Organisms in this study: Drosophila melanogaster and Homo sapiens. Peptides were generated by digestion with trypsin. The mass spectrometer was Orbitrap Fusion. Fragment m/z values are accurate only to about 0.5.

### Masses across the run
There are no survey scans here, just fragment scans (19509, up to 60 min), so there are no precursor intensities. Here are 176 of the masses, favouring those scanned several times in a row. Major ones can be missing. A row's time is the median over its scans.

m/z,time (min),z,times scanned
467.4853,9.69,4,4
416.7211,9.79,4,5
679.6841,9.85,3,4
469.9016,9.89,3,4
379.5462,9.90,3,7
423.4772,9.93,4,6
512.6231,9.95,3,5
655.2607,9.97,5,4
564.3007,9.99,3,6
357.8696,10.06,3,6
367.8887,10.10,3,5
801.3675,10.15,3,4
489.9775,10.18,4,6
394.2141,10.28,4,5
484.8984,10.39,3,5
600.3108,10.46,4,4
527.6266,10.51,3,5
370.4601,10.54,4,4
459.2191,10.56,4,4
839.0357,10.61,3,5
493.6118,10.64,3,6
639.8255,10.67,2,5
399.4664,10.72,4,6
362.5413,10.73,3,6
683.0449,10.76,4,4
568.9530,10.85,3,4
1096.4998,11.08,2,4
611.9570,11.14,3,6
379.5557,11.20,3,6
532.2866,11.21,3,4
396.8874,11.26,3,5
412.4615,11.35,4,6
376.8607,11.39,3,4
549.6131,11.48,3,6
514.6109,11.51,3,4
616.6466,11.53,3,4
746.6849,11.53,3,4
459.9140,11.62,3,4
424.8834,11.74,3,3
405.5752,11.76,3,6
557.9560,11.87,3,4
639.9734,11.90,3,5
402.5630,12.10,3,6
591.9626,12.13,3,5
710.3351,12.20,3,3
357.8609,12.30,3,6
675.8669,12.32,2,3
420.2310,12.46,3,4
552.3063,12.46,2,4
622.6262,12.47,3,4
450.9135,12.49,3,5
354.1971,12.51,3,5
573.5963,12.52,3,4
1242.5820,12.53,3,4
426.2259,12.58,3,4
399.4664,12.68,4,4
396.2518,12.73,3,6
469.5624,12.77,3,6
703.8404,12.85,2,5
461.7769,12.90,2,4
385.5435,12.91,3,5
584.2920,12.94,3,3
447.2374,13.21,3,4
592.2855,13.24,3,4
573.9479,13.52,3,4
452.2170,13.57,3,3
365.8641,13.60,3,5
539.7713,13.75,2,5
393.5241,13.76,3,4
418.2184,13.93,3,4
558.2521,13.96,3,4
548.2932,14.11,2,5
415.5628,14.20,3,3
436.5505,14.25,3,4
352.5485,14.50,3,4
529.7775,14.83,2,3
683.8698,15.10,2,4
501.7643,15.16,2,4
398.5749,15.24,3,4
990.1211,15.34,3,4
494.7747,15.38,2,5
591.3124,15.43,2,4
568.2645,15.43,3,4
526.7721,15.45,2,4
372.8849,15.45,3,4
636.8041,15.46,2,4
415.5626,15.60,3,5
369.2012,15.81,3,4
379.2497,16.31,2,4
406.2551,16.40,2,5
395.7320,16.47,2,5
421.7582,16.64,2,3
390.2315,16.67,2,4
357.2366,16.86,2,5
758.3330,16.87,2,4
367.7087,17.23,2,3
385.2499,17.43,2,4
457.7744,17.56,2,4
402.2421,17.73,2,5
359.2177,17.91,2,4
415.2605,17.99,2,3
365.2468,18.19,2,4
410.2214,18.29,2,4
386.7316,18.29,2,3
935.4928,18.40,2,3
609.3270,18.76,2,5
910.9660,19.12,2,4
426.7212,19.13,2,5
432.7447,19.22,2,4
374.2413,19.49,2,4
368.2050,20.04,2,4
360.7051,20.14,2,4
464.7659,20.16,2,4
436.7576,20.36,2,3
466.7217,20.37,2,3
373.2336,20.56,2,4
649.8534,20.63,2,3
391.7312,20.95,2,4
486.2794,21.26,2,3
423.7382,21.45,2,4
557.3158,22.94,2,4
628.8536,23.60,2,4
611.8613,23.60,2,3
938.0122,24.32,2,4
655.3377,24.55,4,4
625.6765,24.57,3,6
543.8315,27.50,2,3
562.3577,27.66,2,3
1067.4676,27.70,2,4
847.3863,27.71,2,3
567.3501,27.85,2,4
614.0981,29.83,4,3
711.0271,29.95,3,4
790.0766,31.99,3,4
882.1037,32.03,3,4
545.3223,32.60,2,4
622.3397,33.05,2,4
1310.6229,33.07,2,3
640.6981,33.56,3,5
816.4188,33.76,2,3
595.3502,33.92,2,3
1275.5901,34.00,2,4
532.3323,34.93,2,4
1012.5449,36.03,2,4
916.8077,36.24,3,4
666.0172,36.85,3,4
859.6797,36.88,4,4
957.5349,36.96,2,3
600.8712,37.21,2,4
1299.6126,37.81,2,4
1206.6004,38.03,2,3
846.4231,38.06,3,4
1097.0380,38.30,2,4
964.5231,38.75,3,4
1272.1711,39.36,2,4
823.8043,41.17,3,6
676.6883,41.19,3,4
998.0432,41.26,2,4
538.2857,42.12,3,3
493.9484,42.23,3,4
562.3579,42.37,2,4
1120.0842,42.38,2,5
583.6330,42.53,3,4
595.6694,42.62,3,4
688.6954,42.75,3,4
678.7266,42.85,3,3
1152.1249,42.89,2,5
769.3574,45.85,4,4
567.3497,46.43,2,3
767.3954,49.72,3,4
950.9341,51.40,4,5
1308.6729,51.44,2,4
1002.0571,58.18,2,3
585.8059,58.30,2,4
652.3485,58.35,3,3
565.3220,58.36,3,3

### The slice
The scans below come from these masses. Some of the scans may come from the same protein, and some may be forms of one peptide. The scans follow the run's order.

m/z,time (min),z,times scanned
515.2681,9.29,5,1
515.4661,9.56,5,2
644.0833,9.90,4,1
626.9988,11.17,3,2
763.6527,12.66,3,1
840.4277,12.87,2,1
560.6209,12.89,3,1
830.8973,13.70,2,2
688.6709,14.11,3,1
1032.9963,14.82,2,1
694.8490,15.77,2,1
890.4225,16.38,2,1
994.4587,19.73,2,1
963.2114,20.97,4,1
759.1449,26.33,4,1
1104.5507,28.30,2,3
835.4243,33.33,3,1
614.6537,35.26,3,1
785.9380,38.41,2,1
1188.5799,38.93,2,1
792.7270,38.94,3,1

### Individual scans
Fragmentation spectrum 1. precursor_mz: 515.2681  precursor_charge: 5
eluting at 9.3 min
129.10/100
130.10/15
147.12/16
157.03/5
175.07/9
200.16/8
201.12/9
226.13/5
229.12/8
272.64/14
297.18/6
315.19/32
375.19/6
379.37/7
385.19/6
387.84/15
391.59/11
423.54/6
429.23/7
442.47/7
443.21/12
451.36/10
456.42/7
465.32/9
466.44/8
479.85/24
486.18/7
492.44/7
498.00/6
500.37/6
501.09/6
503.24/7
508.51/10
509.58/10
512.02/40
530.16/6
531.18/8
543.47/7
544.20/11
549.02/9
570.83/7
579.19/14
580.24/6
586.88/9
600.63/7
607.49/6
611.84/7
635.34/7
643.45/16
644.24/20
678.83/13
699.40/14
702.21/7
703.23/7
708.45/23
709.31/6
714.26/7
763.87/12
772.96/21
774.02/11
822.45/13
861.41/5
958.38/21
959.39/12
Annotated peaks: 147.12 y1 | 315.19 y3 | 443.21 y4 | 544.20 y5 | 272.64 y5^2+ | 387.84 y7^2+ | 861.41 y8 | 958.38 y9 | 479.85 y9^2+ | 772.96 y14^2+ | 822.45 y15^2+ | 530.16 b5 | 465.32 b9^2+ | 129.10 y1-18 | 763.87 y14-18^2+ | 579.19 b11^2+ or y11^2+ | 644.24 y12^2+ or b12^2+ | 699.40 b13-18^2+ or y13-18^2+ | 708.45 y13^2+ or b13^2+ | 959.39 y9 13C
Assignment: KSADKENGVVEEEAKPSTETKPAK
Certainty: near certain, 99%

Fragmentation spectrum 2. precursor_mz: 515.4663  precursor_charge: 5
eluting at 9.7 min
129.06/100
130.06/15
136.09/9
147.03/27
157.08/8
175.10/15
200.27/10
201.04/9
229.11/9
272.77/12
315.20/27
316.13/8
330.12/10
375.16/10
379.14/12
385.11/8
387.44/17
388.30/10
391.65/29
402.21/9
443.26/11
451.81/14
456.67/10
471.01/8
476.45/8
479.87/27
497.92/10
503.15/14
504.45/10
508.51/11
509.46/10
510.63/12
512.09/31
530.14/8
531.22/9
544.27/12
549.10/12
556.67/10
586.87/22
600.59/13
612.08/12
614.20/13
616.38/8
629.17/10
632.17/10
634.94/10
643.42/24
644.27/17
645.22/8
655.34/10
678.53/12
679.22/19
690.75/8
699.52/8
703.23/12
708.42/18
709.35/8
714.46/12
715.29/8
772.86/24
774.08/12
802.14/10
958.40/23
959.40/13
Against scan 1, this peptide measures about 0.99 Da heavier. Recurring here: scan 1's y1, y3, y4, y5, y5^2+, y9, y9^2+ and y14^2+.
Annotated peaks: 147.03 y1 | 315.20 y3 | 443.26 y4 | 544.27 y5 | 272.77 y5^2+ | 958.40 y9 | 479.87 y9^2+ | 708.42 y13^2+ | 772.86 y14^2+ | 402.21 b4 | 530.14 b5 | 330.12 b6^2+ | 129.06 y1-18 | 655.34 y6-18 | 385.11 b4-17 | 512.09 precursor-18^5+ | 959.40 y9 13C
Assignment: KSADKEN[Deamidated]GVVEEEAKPSTETKPAK
Certainty: likely, 70%
Alternatives: KSADKENGVVEEEAKPSTETKPAK selected as M+1 (long shot, 15%)
The extra dalton could be deamidation or an isotope peak.

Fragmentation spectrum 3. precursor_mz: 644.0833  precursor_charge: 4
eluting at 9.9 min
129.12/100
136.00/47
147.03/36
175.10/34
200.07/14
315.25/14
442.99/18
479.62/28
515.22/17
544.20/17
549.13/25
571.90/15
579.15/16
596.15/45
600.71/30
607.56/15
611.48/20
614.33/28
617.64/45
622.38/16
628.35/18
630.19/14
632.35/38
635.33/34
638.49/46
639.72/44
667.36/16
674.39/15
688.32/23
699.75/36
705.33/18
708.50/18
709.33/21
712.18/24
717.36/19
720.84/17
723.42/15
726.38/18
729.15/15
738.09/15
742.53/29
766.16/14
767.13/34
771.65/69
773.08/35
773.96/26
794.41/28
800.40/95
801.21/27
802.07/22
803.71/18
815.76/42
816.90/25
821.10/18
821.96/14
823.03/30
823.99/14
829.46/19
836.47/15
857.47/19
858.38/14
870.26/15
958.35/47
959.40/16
Annotated peaks: 147.03 y1 | 442.99 y4 | 544.20 y5 | 958.35 y9 | 479.62 y9^2+ | 579.15 b11^2+ or y11^2+ | 708.50 y13^2+ or b13^2+ | 773.08 b7 or y14^2+ | 959.40 y9 13C
Assignment: KSADKENGVVEEEAKPSTETKPAK selected as M+1
Certainty: very likely, 85%
Alternatives: KSADKEN[Deamidated]GVVEEEAKPSTETKPAK (long shot, 10%)
The extra dalton could be deamidation or an isotope peak.

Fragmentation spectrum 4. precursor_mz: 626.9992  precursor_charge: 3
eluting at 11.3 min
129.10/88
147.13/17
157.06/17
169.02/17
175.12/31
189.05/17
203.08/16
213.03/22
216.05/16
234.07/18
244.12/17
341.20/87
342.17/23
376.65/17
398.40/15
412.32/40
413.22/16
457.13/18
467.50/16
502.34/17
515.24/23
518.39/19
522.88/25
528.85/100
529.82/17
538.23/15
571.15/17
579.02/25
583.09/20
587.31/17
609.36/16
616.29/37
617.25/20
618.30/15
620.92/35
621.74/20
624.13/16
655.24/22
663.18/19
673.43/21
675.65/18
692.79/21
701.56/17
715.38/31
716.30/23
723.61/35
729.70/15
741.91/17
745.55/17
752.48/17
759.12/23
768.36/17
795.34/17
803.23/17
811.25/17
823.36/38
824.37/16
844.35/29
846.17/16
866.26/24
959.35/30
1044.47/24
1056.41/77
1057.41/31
Annotated peaks: 147.13 y1 | 244.12 y2 | 341.20 y3 | 515.24 y5 | 616.29 y6 | 715.38 y7 | 844.35 y8 | 959.35 y9 | 1056.41 y10 | 528.85 y10^2+ | 663.18 y13^2+ | 457.13 b4 | 655.24 b6 | 752.48 b7 | 376.65 b7^2+ | 823.36 b8 | 412.32 b8^2+ | 518.39 b10^2+ | 129.10 y1-18 | 620.92 precursor-18^3+ | 824.37 b8 13C | 1057.41 y10 13C
Assignment: AKKEPTPAPDEVTSSPPK
Certainty: near certain, 99%

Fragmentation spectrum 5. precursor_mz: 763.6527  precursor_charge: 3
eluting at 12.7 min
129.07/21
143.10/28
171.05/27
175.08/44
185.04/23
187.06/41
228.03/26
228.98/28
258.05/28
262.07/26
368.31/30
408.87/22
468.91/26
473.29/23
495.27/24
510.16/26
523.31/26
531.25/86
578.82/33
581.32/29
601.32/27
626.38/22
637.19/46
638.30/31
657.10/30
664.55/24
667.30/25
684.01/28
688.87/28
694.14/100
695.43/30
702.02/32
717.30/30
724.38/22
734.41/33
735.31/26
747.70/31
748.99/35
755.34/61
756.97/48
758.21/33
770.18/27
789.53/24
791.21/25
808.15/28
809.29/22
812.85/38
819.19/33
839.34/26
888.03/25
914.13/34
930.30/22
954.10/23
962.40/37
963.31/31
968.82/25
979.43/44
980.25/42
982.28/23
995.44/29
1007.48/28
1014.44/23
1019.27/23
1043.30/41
Annotated peaks: 175.08 y1 | 262.07 y2 | 408.87 y3 | 523.31 y4 | 637.19 y6 | 694.14 y7 | 812.85 y19^2+ | 171.05 b2 | 1007.48 b12 | 684.01 b17^2+ | 1014.44 b24^2+ | 791.21 y8-18 | 510.16 b6-18 | 143.10 a2 or b3^2+
Assignment: GLNGGEHGGGNGGGGMGNN[Deamidated]GGGNFSR
Certainty: toss-up, 55%
Alternatives: GLNGGEHGGGN[Deamidated]GGGGMGNNGGGNFSR (long shot, 10%); GLN[Deamidated]GGEHGGGNGGGGMGNNGGGNFSR (long shot, 10%); GLNGGEHGGGNGGGGMGNNGGGN[Deamidated]FSR (long shot, 5%)
The fragments leave the site open.

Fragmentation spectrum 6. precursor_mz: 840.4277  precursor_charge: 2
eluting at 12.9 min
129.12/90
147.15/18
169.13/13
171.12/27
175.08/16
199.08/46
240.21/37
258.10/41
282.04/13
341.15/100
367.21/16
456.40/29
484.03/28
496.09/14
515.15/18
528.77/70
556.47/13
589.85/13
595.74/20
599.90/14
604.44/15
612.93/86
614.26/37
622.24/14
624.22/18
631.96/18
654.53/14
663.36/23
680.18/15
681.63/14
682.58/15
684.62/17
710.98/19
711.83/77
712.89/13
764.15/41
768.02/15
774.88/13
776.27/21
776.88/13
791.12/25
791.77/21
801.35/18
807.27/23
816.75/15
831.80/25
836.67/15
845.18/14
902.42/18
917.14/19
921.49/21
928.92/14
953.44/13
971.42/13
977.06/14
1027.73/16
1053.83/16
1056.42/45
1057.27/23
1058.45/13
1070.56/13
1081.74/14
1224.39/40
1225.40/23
Compared with scan 4, the neutral mass is about 199.13 Da lighter. Recurring here: scan 4's y1, y3, y5, y10, y10^2+ and y13^2+. Moved by the same mass: that scan's b4 to 258.10 (b2 here), b8 to 624.22 (b6 here).
Annotated peaks: 147.15 y1 | 341.15 y3 | 515.15 y5 | 1056.42 y10 | 528.77 y10^2+ | 1224.39 y12 | 612.93 y12^2+ | 663.36 y13^2+ | 711.83 y14^2+ | 258.10 b2 | 624.22 b6 | 129.12 y1-18 | 240.21 b2-18 | 1057.27 y10 13C | 1225.40 y12 13C
Assignment: KEPTPAPDEVTSSPPK
Certainty: near certain, 99%

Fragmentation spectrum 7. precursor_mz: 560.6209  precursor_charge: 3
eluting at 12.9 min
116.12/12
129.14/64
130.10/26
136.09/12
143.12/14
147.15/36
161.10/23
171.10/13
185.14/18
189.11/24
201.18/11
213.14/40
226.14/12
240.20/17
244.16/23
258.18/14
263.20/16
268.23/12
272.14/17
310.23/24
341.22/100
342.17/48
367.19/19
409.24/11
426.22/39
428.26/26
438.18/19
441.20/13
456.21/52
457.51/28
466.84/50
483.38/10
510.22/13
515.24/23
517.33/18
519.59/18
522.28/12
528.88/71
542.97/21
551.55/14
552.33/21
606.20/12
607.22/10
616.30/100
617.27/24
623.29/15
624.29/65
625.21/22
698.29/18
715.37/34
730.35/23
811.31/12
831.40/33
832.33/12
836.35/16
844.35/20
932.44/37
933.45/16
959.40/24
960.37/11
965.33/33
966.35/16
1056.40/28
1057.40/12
Same neutral mass as scan 6, in a different charge state and at about the same time. Recurring here: scan 6's b6, y1, y3, y5, y10 and y10^2+.
Annotated peaks: 147.15 y1 | 244.16 y2 | 341.22 y3 | 171.10 y3^2+ | 428.26 y4 | 515.24 y5 | 616.30 y6 | 715.37 y7 | 844.35 y8 | 959.40 y9 | 1056.40 y10 | 528.88 y10^2+ | 456.21 b4 | 624.29 b6 | 836.35 b8 | 965.33 b9 | 483.38 b9^2+ | 129.14 y1-18 | 226.14 y2-18 | 698.29 y7-17 | 438.18 b4-18 | 258.18 b2 or y5^2+ | 617.27 y6 13C | 625.21 b6 13C | 960.37 y9 13C | 966.35 b9 13C | 1057.40 y10 13C
Assignment: KEPTPAPDEVTSSPPK
Certainty: near certain, 99%

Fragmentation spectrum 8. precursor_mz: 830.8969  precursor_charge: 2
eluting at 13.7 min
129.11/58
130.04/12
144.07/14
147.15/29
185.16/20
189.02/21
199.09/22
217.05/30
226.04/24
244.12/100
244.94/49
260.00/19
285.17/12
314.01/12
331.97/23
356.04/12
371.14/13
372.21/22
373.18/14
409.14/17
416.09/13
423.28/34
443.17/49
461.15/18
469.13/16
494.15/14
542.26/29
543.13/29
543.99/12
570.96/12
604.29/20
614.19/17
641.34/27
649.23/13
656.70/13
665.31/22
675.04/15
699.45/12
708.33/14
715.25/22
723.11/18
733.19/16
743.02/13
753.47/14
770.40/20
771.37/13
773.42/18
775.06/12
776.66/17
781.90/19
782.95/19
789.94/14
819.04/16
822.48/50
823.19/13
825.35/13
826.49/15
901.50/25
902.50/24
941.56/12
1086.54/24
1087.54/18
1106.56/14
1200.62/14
Annotated peaks: 147.15 y1 | 244.12 y2 | 372.21 y3 | 443.17 y4 | 542.26 y5 | 641.34 y6 | 770.40 y7 | 901.50 y8 | 1086.54 y10 | 1200.62 y11 | 665.31 y12^2+ | 773.42 y14^2+ | 217.05 b2 | 331.97 b3 | 461.15 b4 | 129.11 y1-18 | 226.04 y2-18 | 199.09 b2-18 | 314.01 b3-18 | 614.19 b6-18 | 189.02 a2 | 771.37 y7 13C | 1087.54 y10 13C
Assignment: DTDENGQMEVVAKPK
Certainty: near certain, 99%

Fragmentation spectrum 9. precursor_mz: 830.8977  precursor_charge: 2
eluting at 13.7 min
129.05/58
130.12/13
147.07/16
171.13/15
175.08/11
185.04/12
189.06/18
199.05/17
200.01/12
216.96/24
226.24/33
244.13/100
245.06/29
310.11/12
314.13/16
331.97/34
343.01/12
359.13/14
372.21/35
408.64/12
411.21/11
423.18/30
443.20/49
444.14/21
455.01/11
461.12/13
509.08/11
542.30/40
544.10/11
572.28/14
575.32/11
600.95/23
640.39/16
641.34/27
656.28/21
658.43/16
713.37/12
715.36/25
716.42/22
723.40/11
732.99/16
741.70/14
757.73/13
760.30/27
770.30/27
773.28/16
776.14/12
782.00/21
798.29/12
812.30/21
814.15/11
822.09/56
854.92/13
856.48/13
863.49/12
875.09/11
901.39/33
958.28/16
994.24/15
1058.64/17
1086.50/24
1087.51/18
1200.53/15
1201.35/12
The same precursor as scan 8 and at about the same time. Shared peaks include that scan's y4, y5, y6, y7, y8, y10, y11 and y14^2+.
Annotated peaks: 147.07 y1 | 244.13 y2 | 372.21 y3 | 443.20 y4 | 542.30 y5 | 641.34 y6 | 770.30 y7 | 901.39 y8 | 1086.50 y10 | 1200.53 y11 | 600.95 y11^2+ | 773.28 y14^2+ | 216.96 b2 | 331.97 b3 | 461.12 b4 | 760.30 b7 | 129.05 y1-18 | 199.05 b2-18 | 189.06 a2 | 822.09 precursor-18^2+ | 1087.51 y10 13C
Assignment: DTDENGQMEVVAKPK
Certainty: near certain, 99%

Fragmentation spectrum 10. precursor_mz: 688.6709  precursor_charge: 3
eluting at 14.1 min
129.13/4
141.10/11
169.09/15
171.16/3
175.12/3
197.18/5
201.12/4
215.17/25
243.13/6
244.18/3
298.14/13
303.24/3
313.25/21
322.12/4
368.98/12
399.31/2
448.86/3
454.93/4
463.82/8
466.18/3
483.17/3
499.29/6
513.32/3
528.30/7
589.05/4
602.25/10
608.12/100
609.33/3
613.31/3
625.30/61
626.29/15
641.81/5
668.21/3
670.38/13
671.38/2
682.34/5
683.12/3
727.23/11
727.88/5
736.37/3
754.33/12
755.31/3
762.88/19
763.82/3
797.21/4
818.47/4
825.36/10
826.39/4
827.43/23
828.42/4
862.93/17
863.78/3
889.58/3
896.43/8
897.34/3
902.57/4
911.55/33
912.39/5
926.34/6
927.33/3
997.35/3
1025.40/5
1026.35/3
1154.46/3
Annotated peaks: 175.12 y1 | 303.24 y2 | 528.30 y4 | 625.30 y5 | 313.25 y5^2+ | 754.33 y6 | 825.36 y7 | 896.43 y8 | 1025.40 y9 | 513.32 y9^2+ | 1154.46 y10 | 613.31 y11^2+ | 641.81 y12^2+ | 670.38 y13^2+ | 727.23 y14^2+ | 762.88 y15^2+ | 827.43 y16^2+ | 862.93 y17^2+ | 911.55 y18^2+ | 608.12 y18^3+ | 243.13 b2 | 736.37 y6-18 | 322.12 b3-18 | 215.17 a2 | 602.25 y18-18^3+ or y18-17^3+ | 626.29 y5 13C | 755.31 y6 13C | 826.39 y7 13C | 897.34 y8 13C | 1026.35 y9 13C
Assignment: ELPAEANGGAEEAAEPPKQR
Certainty: near certain, 99%

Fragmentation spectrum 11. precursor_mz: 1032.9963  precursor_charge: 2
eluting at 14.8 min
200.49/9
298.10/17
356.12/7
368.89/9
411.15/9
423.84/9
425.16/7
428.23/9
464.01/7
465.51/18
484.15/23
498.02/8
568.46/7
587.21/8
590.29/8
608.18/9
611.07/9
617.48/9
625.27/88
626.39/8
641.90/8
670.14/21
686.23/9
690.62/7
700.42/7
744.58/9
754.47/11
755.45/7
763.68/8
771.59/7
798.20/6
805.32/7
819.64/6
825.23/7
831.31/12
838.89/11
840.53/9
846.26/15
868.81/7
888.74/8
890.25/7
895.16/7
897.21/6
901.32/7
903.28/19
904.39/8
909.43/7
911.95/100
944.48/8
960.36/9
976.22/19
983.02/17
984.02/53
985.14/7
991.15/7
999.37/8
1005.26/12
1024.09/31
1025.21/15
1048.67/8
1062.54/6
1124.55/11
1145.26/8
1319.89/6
Against scan 10, the neutral mass is about 0.99 Da heavier. Shared peaks include that scan's y5, y6, y7, y12^2+, y13^2+ and y18^2+.
Annotated peaks: 625.27 y5 | 754.47 y6 | 825.23 y7 | 641.90 y12^2+ | 670.14 y13^2+ | 911.95 y18^2+ | 411.15 b4 | 611.07 b6 | 840.53 b9 | 608.18 y5-17 | 1024.09 precursor-18^2+ | 626.39 y5 13C
Assignment: ELPAEAN[Deamidated]GGAEEAAEPPKQR
Certainty: very likely, 95%

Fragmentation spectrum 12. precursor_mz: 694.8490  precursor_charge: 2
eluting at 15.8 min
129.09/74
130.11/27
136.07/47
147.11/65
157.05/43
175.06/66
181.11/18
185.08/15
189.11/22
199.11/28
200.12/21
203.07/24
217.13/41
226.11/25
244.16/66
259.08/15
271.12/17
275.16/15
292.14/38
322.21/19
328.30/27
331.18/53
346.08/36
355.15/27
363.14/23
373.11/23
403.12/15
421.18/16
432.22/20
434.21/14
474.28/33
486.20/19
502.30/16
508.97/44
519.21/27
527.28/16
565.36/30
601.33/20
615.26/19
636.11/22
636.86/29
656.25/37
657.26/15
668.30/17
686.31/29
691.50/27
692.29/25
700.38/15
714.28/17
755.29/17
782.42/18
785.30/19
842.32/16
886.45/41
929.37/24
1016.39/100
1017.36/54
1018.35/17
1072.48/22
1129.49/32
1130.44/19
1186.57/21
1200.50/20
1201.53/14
Annotated peaks: 147.11 y1 | 244.16 y2 | 373.11 y3 | 615.26 y5 | 714.28 y6 | 785.30 y7 | 886.45 y8 | 1072.48 y10 | 1186.57 y11 | 203.07 b2 | 1016.39 b10 | 129.09 y1-18 | 226.11 y2-18 | 355.15 y3-18 | 185.08 b2-18 | 175.06 a2 | 346.08 a4 | 486.20 y4 or b5-17 | 1017.36 b10 13C
Assignment: TTNGETAVELEPK
Certainty: near certain, 99%

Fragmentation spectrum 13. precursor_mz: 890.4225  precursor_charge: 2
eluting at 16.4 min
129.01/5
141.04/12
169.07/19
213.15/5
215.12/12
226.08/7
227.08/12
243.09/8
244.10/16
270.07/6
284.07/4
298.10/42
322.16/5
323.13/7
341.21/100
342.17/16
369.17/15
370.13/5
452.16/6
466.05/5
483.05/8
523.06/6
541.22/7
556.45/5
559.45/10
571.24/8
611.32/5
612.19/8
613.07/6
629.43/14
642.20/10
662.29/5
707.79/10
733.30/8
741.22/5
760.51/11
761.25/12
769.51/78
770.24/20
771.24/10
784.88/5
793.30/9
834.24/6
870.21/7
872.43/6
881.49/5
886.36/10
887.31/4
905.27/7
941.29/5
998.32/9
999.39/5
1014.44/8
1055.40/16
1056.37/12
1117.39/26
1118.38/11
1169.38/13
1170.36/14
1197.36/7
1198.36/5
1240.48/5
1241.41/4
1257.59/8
Relative to scan 10, this peptide measures about 284.16 Da lighter. Recurring here: scan 10's b2. Shifted by that mass: that scan's y4 to 244.10 (y2 here), y5 to 341.21 (y3 here), y7 to 541.22 (y5 here), y8 to 612.19 (y6 here), y9 to 741.22 (y7 here).
Annotated peaks: 244.10 y2 | 341.21 y3 | 541.22 y5 | 612.19 y6 | 741.22 y7 | 870.21 y8 | 941.29 y9 | 998.32 y10 | 1055.40 y11 | 1169.38 y12 | 1240.48 y13 | 769.51 y16^2+ | 243.09 b2 | 611.32 b6 | 129.01 y1-18 | 227.08 y2-17 | 452.16 y4-18 | 760.51 y16-18^2+ | 322.16 b3-18 | 215.12 a2 | 881.49 precursor-18^2+ | 999.39 y10 13C | 1056.37 y11 13C | 1241.41 y13 13C
Assignment: ELPAEANGGAEEAAEPPK
Certainty: near certain, 99%

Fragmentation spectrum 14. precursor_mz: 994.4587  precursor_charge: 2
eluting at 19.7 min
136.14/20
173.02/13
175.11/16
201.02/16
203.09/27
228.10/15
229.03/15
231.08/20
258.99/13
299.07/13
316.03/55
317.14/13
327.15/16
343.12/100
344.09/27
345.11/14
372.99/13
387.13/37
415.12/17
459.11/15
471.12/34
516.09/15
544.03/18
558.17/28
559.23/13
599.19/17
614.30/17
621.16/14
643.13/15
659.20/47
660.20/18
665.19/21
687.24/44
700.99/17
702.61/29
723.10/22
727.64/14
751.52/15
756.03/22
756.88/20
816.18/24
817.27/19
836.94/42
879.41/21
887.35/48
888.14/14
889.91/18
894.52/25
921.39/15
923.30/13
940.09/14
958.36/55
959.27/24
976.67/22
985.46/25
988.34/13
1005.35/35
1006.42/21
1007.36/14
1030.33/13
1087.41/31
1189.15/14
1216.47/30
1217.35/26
Annotated peaks: 175.11 y1 | 343.12 y3 | 471.12 y4 | 558.17 y5 | 687.24 y6 | 816.18 y7 | 887.35 y8 | 958.36 y9 | 1087.41 y10 | 1216.47 y11 | 665.19 y12^2+ | 836.94 y15^2+ | 894.52 y16^2+ | 201.02 b2 | 316.03 b3 | 415.12 b4 | 544.03 b5 | 659.20 b6 | 1030.33 b9 | 228.10 y2-18 | 229.03 y2-17 | 173.02 a2 | 387.13 a4 | 516.09 a5 | 985.46 precursor-18^2+ | 559.23 y5 13C | 660.20 b6 13C | 959.27 y9 13C | 1217.35 y11 13C
Assignment: AEDVEDIEEAAEESKPAR
Certainty: near certain, 99%

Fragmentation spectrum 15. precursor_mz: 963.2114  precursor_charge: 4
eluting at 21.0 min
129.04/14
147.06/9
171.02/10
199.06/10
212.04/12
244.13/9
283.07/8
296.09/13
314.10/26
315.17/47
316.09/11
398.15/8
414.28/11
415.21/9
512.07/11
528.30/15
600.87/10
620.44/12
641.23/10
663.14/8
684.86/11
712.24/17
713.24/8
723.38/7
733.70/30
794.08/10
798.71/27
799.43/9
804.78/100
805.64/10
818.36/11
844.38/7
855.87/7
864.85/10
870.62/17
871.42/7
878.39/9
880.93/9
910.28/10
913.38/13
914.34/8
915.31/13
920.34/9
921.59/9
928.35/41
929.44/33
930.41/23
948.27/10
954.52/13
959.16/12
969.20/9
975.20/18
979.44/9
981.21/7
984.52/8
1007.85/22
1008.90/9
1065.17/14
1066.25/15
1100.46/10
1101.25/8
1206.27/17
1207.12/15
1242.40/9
Annotated peaks: 147.06 y1 | 315.17 y3 | 414.28 y4 | 913.38 y8 | 984.52 y9 | 844.38 y16^2+ | 979.44 y19^2+ | 1007.85 y20^2+ | 1065.17 y21^2+ | 1100.46 y22^2+ | 1206.27 y24^2+ | 804.78 y24^3+ | 870.62 y26^3+ | 641.23 b6 | 712.24 b7 | 799.43 b8 | 928.35 b9 | 910.28 b9-18 | 129.04 y1-18 or b2^2+ | 528.30 b5 or y10^2+ | 713.24 b7 13C | 914.34 y8 13C
Assignment: KQAEALASEPTDPTPNANGN[Deamidated]GVDENADSAAEELKVPAK
Certainty: toss-up, 50%
Alternatives: KQAEALASEPTDPTPNANGNGVDEN[Deamidated]ADSAAEELKVPAK (long shot, 15%); KQAEALASEPTDPTPNAN[Deamidated]GNGVDENADSAAEELKVPAK (long shot, 10%)
The fragments leave the site open.

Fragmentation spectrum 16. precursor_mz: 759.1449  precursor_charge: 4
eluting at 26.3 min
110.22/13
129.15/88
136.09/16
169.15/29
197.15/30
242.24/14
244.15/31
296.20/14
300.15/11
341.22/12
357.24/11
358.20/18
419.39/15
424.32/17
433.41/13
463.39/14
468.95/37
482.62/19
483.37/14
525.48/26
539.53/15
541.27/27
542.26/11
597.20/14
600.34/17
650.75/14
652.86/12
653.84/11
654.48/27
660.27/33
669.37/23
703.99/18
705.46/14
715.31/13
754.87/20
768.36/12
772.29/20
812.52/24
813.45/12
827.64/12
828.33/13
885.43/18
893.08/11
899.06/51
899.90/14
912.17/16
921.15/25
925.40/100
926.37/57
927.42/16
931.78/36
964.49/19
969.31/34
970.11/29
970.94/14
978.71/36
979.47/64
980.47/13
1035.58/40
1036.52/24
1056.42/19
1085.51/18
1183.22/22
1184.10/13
Annotated peaks: 244.15 y2 | 358.20 y3 | 600.34 y5 | 715.31 y6 | 828.33 y7 | 925.40 y8 | 463.39 y8^2+ | 1056.42 y9 | 597.20 y10^2+ | 899.06 y16^2+ | 978.71 y17^2+ | 1035.58 y18^2+ | 1183.22 y21^2+ | 931.78 y25^3+ | 969.31 y26^3+ | 242.24 b2 | 357.24 b3 | 541.27 b5 | 669.37 b6 | 433.41 b8^2+ | 964.49 b9 | 539.53 b10^2+ | 705.46 b13^2+ | 921.15 b17^2+ | 660.27 b18^3+ | 703.99 b19^3+ | 129.15 y1-18 | 341.22 y3-17 | 912.17 b17-18^2+ | 893.08 b24^3+ or y24^3+ | 754.87 precursor-18^4+ | 110.22 Imm-H | 542.26 b5 13C | 926.37 y8 13C
Assignment: KLDALKPVVIC[Carbamidomethyl]GDMNVSHMPIDLENPK
Certainty: near certain, 99%

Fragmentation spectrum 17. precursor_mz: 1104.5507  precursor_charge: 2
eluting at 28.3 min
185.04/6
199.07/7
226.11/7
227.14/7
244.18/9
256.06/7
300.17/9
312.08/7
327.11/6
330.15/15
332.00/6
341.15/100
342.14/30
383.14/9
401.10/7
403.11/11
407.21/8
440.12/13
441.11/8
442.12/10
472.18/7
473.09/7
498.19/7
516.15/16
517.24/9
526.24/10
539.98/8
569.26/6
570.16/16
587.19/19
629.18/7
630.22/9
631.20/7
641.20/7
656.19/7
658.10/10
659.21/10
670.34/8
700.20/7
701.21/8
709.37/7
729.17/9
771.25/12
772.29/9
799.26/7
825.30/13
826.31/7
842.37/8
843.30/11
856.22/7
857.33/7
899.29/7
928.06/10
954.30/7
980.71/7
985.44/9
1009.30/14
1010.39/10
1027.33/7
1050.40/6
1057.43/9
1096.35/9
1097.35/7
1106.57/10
Annotated peaks: 244.18 y2 | 341.15 y3 | 440.12 y4 | 569.26 y5 | 1009.30 y9 | 570.16 y10^2+ | 185.04 b2 | 300.17 b3 | 516.15 b5 | 629.18 b6 | 700.20 b7 | 771.25 b8 | 842.37 b9 | 226.11 y2-18 | 498.19 b5-18 | 825.30 b9-17 | 826.31 b9-17 13C | 1010.39 y9 13C
Assignment: LADSEIAAALDEPEVDEVPPK
Certainty: near certain, 99%

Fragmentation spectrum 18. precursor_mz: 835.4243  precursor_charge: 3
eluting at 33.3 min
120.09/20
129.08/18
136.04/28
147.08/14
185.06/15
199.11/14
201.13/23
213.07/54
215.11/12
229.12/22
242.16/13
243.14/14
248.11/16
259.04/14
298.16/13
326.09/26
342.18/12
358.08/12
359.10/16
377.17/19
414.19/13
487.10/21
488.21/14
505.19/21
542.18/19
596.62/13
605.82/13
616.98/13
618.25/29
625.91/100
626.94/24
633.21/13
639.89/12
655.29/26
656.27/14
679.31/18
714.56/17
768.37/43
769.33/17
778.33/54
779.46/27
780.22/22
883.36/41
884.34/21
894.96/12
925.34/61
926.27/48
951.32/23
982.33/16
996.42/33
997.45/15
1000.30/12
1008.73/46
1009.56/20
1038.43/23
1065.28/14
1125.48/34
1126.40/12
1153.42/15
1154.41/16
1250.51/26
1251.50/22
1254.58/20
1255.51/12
Annotated peaks: 147.08 y1 | 248.11 y2 | 377.17 y3 | 505.19 y4 | 618.25 y5 | 778.33 y6 | 925.34 y7 | 1038.43 y8 | 1153.42 y9 | 1250.51 y10 | 625.91 y10^2+ | 414.19 b4 | 542.18 b5 | 655.29 b6 | 768.37 b7 | 883.36 b8 | 996.42 b9 | 1125.48 b10 | 1254.58 b11 | 1000.30 b17^2+ | 359.10 y3-18 | 120.09 Imm-F | 656.27 b6 13C | 769.33 b7 13C | 779.46 y6 13C | 884.34 b8 13C | 997.45 b9 13C | 1126.40 b10 13C | 1251.50 y10 13C | 1255.51 b11 13C
Assignment: KDGLQLIDLEEPDIFC[Carbamidomethyl]LQETK
Certainty: near certain, 99%

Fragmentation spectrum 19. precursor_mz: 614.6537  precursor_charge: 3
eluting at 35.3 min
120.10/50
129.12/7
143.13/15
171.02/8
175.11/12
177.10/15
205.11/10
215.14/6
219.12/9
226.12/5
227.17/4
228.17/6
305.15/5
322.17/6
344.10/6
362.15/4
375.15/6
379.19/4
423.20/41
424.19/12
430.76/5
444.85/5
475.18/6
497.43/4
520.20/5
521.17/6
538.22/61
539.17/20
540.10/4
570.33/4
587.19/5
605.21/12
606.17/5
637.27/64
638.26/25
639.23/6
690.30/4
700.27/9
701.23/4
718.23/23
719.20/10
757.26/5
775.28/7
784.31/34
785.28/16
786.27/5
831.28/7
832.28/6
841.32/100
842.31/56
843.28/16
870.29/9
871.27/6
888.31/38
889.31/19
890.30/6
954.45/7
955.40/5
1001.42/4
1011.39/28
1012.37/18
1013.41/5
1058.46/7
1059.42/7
Annotated peaks: 175.11 y1 | 322.17 y2 | 423.20 y3 | 538.22 y4 | 637.27 y5 | 784.31 y6 | 841.32 y7 | 954.45 y8 | 1011.39 y9 | 375.15 b3 | 605.21 b5 | 718.23 b6 | 831.28 b7 | 888.31 b8 | 444.85 b8^2+ | 1001.42 b9 | 1058.46 b10 | 305.15 y2-17 | 520.20 y4-18 | 226.12 b2-18 | 587.19 b5-18 | 700.27 b6-18 | 870.29 b8-18 | 690.30 a6 | 120.10 Imm-F | 424.19 y3 13C | 539.17 y4 13C | 606.17 b5 13C | 638.26 y5 13C | 719.20 b6 13C | 785.28 y6 13C | 842.31 y7 13C | 871.27 b8-18 13C | 889.31 b8 13C | 955.40 y8 13C | 1012.37 y9 13C
Assignment: DKMTELLGLGFVDTFR
Certainty: near certain, 99%

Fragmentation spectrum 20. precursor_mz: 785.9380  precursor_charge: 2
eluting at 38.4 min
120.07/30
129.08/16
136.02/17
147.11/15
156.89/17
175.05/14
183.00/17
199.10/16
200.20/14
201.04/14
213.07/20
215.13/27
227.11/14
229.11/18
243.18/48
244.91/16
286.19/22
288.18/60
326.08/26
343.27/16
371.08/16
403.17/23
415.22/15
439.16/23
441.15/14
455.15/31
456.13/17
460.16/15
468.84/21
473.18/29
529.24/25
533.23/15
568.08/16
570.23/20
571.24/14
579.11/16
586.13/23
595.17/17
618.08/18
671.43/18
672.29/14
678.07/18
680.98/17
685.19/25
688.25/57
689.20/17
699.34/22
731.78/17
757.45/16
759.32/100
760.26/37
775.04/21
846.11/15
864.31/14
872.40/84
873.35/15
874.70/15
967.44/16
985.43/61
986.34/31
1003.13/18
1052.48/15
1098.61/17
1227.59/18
Annotated peaks: 175.05 y1 | 288.18 y2 | 403.17 y3 | 688.25 y6 | 759.32 y7 | 872.40 y8 | 985.43 y9 | 1098.61 y10 | 1227.59 y11 | 473.18 b4 | 586.13 b5 | 699.34 b6 | 967.44 y9-18 | 213.07 b2-18 | 326.08 b3-18 | 455.15 b4-18 | 689.20 y6 13C | 760.26 y7 13C | 873.35 y8 13C | 986.34 y9 13C
Assignment: ETIELLIAAVDDLR
Certainty: near certain, 99%

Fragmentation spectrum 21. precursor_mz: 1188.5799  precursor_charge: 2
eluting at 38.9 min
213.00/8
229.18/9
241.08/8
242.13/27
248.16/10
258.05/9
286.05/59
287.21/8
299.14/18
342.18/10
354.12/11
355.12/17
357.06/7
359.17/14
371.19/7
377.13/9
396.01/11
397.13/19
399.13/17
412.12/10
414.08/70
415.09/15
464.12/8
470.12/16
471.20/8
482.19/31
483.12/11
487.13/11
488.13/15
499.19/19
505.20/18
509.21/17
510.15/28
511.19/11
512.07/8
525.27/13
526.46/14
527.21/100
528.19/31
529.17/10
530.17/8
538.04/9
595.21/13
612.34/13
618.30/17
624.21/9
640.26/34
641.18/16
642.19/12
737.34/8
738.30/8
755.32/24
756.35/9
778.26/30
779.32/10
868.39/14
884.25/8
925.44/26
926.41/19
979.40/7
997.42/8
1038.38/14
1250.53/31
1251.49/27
Relative to scan 18, this peptide measures about 128.11 Da lighter. Recurring here: scan 18's y2, y3, y4, y5, y6, y7, y8 and y10. Moved by the same mass: that scan's b4 to 286.05 (b3 here), b5 to 414.08 (b4 here), b6 to 527.21 (b5 here), b7 to 640.26 (b6 here), b8 to 755.32 (b7 here).
Annotated peaks: 248.16 y2 | 377.13 y3 | 505.20 y4 | 618.30 y5 | 778.26 y6 | 925.44 y7 | 1038.38 y8 | 1250.53 y10 | 286.05 b3 | 414.08 b4 | 527.21 b5 | 640.26 b6 | 755.32 b7 | 868.39 b8 | 997.42 b9 | 359.17 y3-18 | 487.13 y4-18 | 488.13 y4-17 | 397.13 b4-17 | 509.21 b5-18 | 510.15 b5-17 | 737.34 b7-18 | 979.40 b9-18 | 258.05 a3 | 499.19 a5 | 612.34 a6 | 415.09 b4 13C | 511.19 b5-17 13C | 528.19 b5 13C | 641.18 b6 13C | 756.35 b7 13C | 779.32 y6 13C | 1251.49 y10 13C
Assignment: DGLQLIDLEEPDIFC[Carbamidomethyl]LQETK
Certainty: near certain, 99%

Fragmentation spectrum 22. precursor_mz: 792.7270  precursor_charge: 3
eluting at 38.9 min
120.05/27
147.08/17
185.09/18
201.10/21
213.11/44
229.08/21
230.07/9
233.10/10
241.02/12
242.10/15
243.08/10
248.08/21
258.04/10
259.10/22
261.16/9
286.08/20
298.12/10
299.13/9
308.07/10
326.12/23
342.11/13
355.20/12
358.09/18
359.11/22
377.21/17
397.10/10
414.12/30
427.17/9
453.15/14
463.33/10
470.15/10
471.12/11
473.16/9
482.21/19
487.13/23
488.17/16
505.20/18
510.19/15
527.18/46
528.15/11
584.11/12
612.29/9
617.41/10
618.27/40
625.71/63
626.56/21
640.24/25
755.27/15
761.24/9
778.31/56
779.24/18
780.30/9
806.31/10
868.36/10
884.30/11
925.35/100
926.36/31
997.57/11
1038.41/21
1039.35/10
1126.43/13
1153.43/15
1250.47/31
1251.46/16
The same neutral mass as scan 21, in a different charge state and at about the same time. Recurring here: that scan's y2, y3, y4, y5, y6, y7, y8 and y10.
Annotated peaks: 147.08 y1 | 248.08 y2 | 377.21 y3 | 505.20 y4 | 618.27 y5 | 778.31 y6 | 925.35 y7 | 463.33 y7^2+ | 1038.41 y8 | 1153.43 y9 | 1250.47 y10 | 625.71 y10^2+ | 286.08 b3 | 414.12 b4 | 527.18 b5 | 640.24 b6 | 868.36 b8 | 997.57 b9 | 1126.43 b10 | 359.11 y3-18 | 761.24 y6-17 | 397.10 b4-17 | 510.19 b5-17 | 258.04 a3 | 612.29 b11^2+ or a6 | 755.27 b7 or y12^2+ | 120.05 Imm-F | 528.15 b5 13C | 779.24 y6 13C | 926.36 y7 13C | 1039.35 y8 13C | 1251.46 y10 13C
Assignment: DGLQLIDLEEPDIFC[Carbamidomethyl]LQETK
Certainty: near certain, 99%

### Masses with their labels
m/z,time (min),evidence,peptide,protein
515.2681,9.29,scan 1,KSADKENGVVEEEAKPSTETKPAK,Rrp1
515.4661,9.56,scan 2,KSADKEN[Deamidated]GVVEEEAKPSTETKPAK (uncertain),Rrp1
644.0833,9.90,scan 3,KSADKENGVVEEEAKPSTETKPAK selected as M+1,Rrp1
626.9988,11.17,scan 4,AKKEPTPAPDEVTSSPPK,Rrp1
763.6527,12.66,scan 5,GLNGGEHGGGNGGGGMGNN[Deamidated]GGGNFSR (uncertain),"glo, if the peptide is right"
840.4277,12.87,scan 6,KEPTPAPDEVTSSPPK,Rrp1
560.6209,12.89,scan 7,KEPTPAPDEVTSSPPK,Rrp1
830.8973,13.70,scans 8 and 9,DTDENGQMEVVAKPK,Rrp1
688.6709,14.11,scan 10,ELPAEANGGAEEAAEPPKQR,Rrp1
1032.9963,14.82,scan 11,ELPAEAN[Deamidated]GGAEEAAEPPKQR,Rrp1
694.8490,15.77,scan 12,TTNGETAVELEPK,Rrp1
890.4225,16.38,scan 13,ELPAEANGGAEEAAEPPK,Rrp1
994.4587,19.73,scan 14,AEDVEDIEEAAEESKPAR,Rrp1
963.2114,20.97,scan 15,KQAEALASEPTDPTPNANGN[Deamidated]GVDENADSAAEELKVPAK (uncertain),"Rrp1, if the peptide is right"
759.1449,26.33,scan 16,KLDALKPVVIC[Carbamidomethyl]GDMNVSHMPIDLENPK,Rrp1
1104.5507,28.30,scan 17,LADSEIAAALDEPEVDEVPPK,Rrp1
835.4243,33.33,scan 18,KDGLQLIDLEEPDIFC[Carbamidomethyl]LQETK,Rrp1
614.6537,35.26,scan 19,DKMTELLGLGFVDTFR,Rrp1
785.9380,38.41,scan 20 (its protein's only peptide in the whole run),ETIELLIAAVDDLR,pcm (rests on one peptide)
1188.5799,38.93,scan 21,DGLQLIDLEEPDIFC[Carbamidomethyl]LQETK,Rrp1
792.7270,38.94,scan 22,DGLQLIDLEEPDIFC[Carbamidomethyl]LQETK,Rrp1

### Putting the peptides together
- Scans 1, 2, 3, 4, 6, 7, 8, 9, 10, 11, 12, 13, 14, 16, 17, 18, 19, 21 and 22: 13 peptides of Recombination repair protein 1 (Rrp1, P27864, Drosophila melanogaster). These scans cover residues 86-100, 128-145, 165-184, 223-243, 289-301, 326-349, 358-375, 443-463, 560-586 and 600-615 of its 679 residues. Scan 15 may belong here too.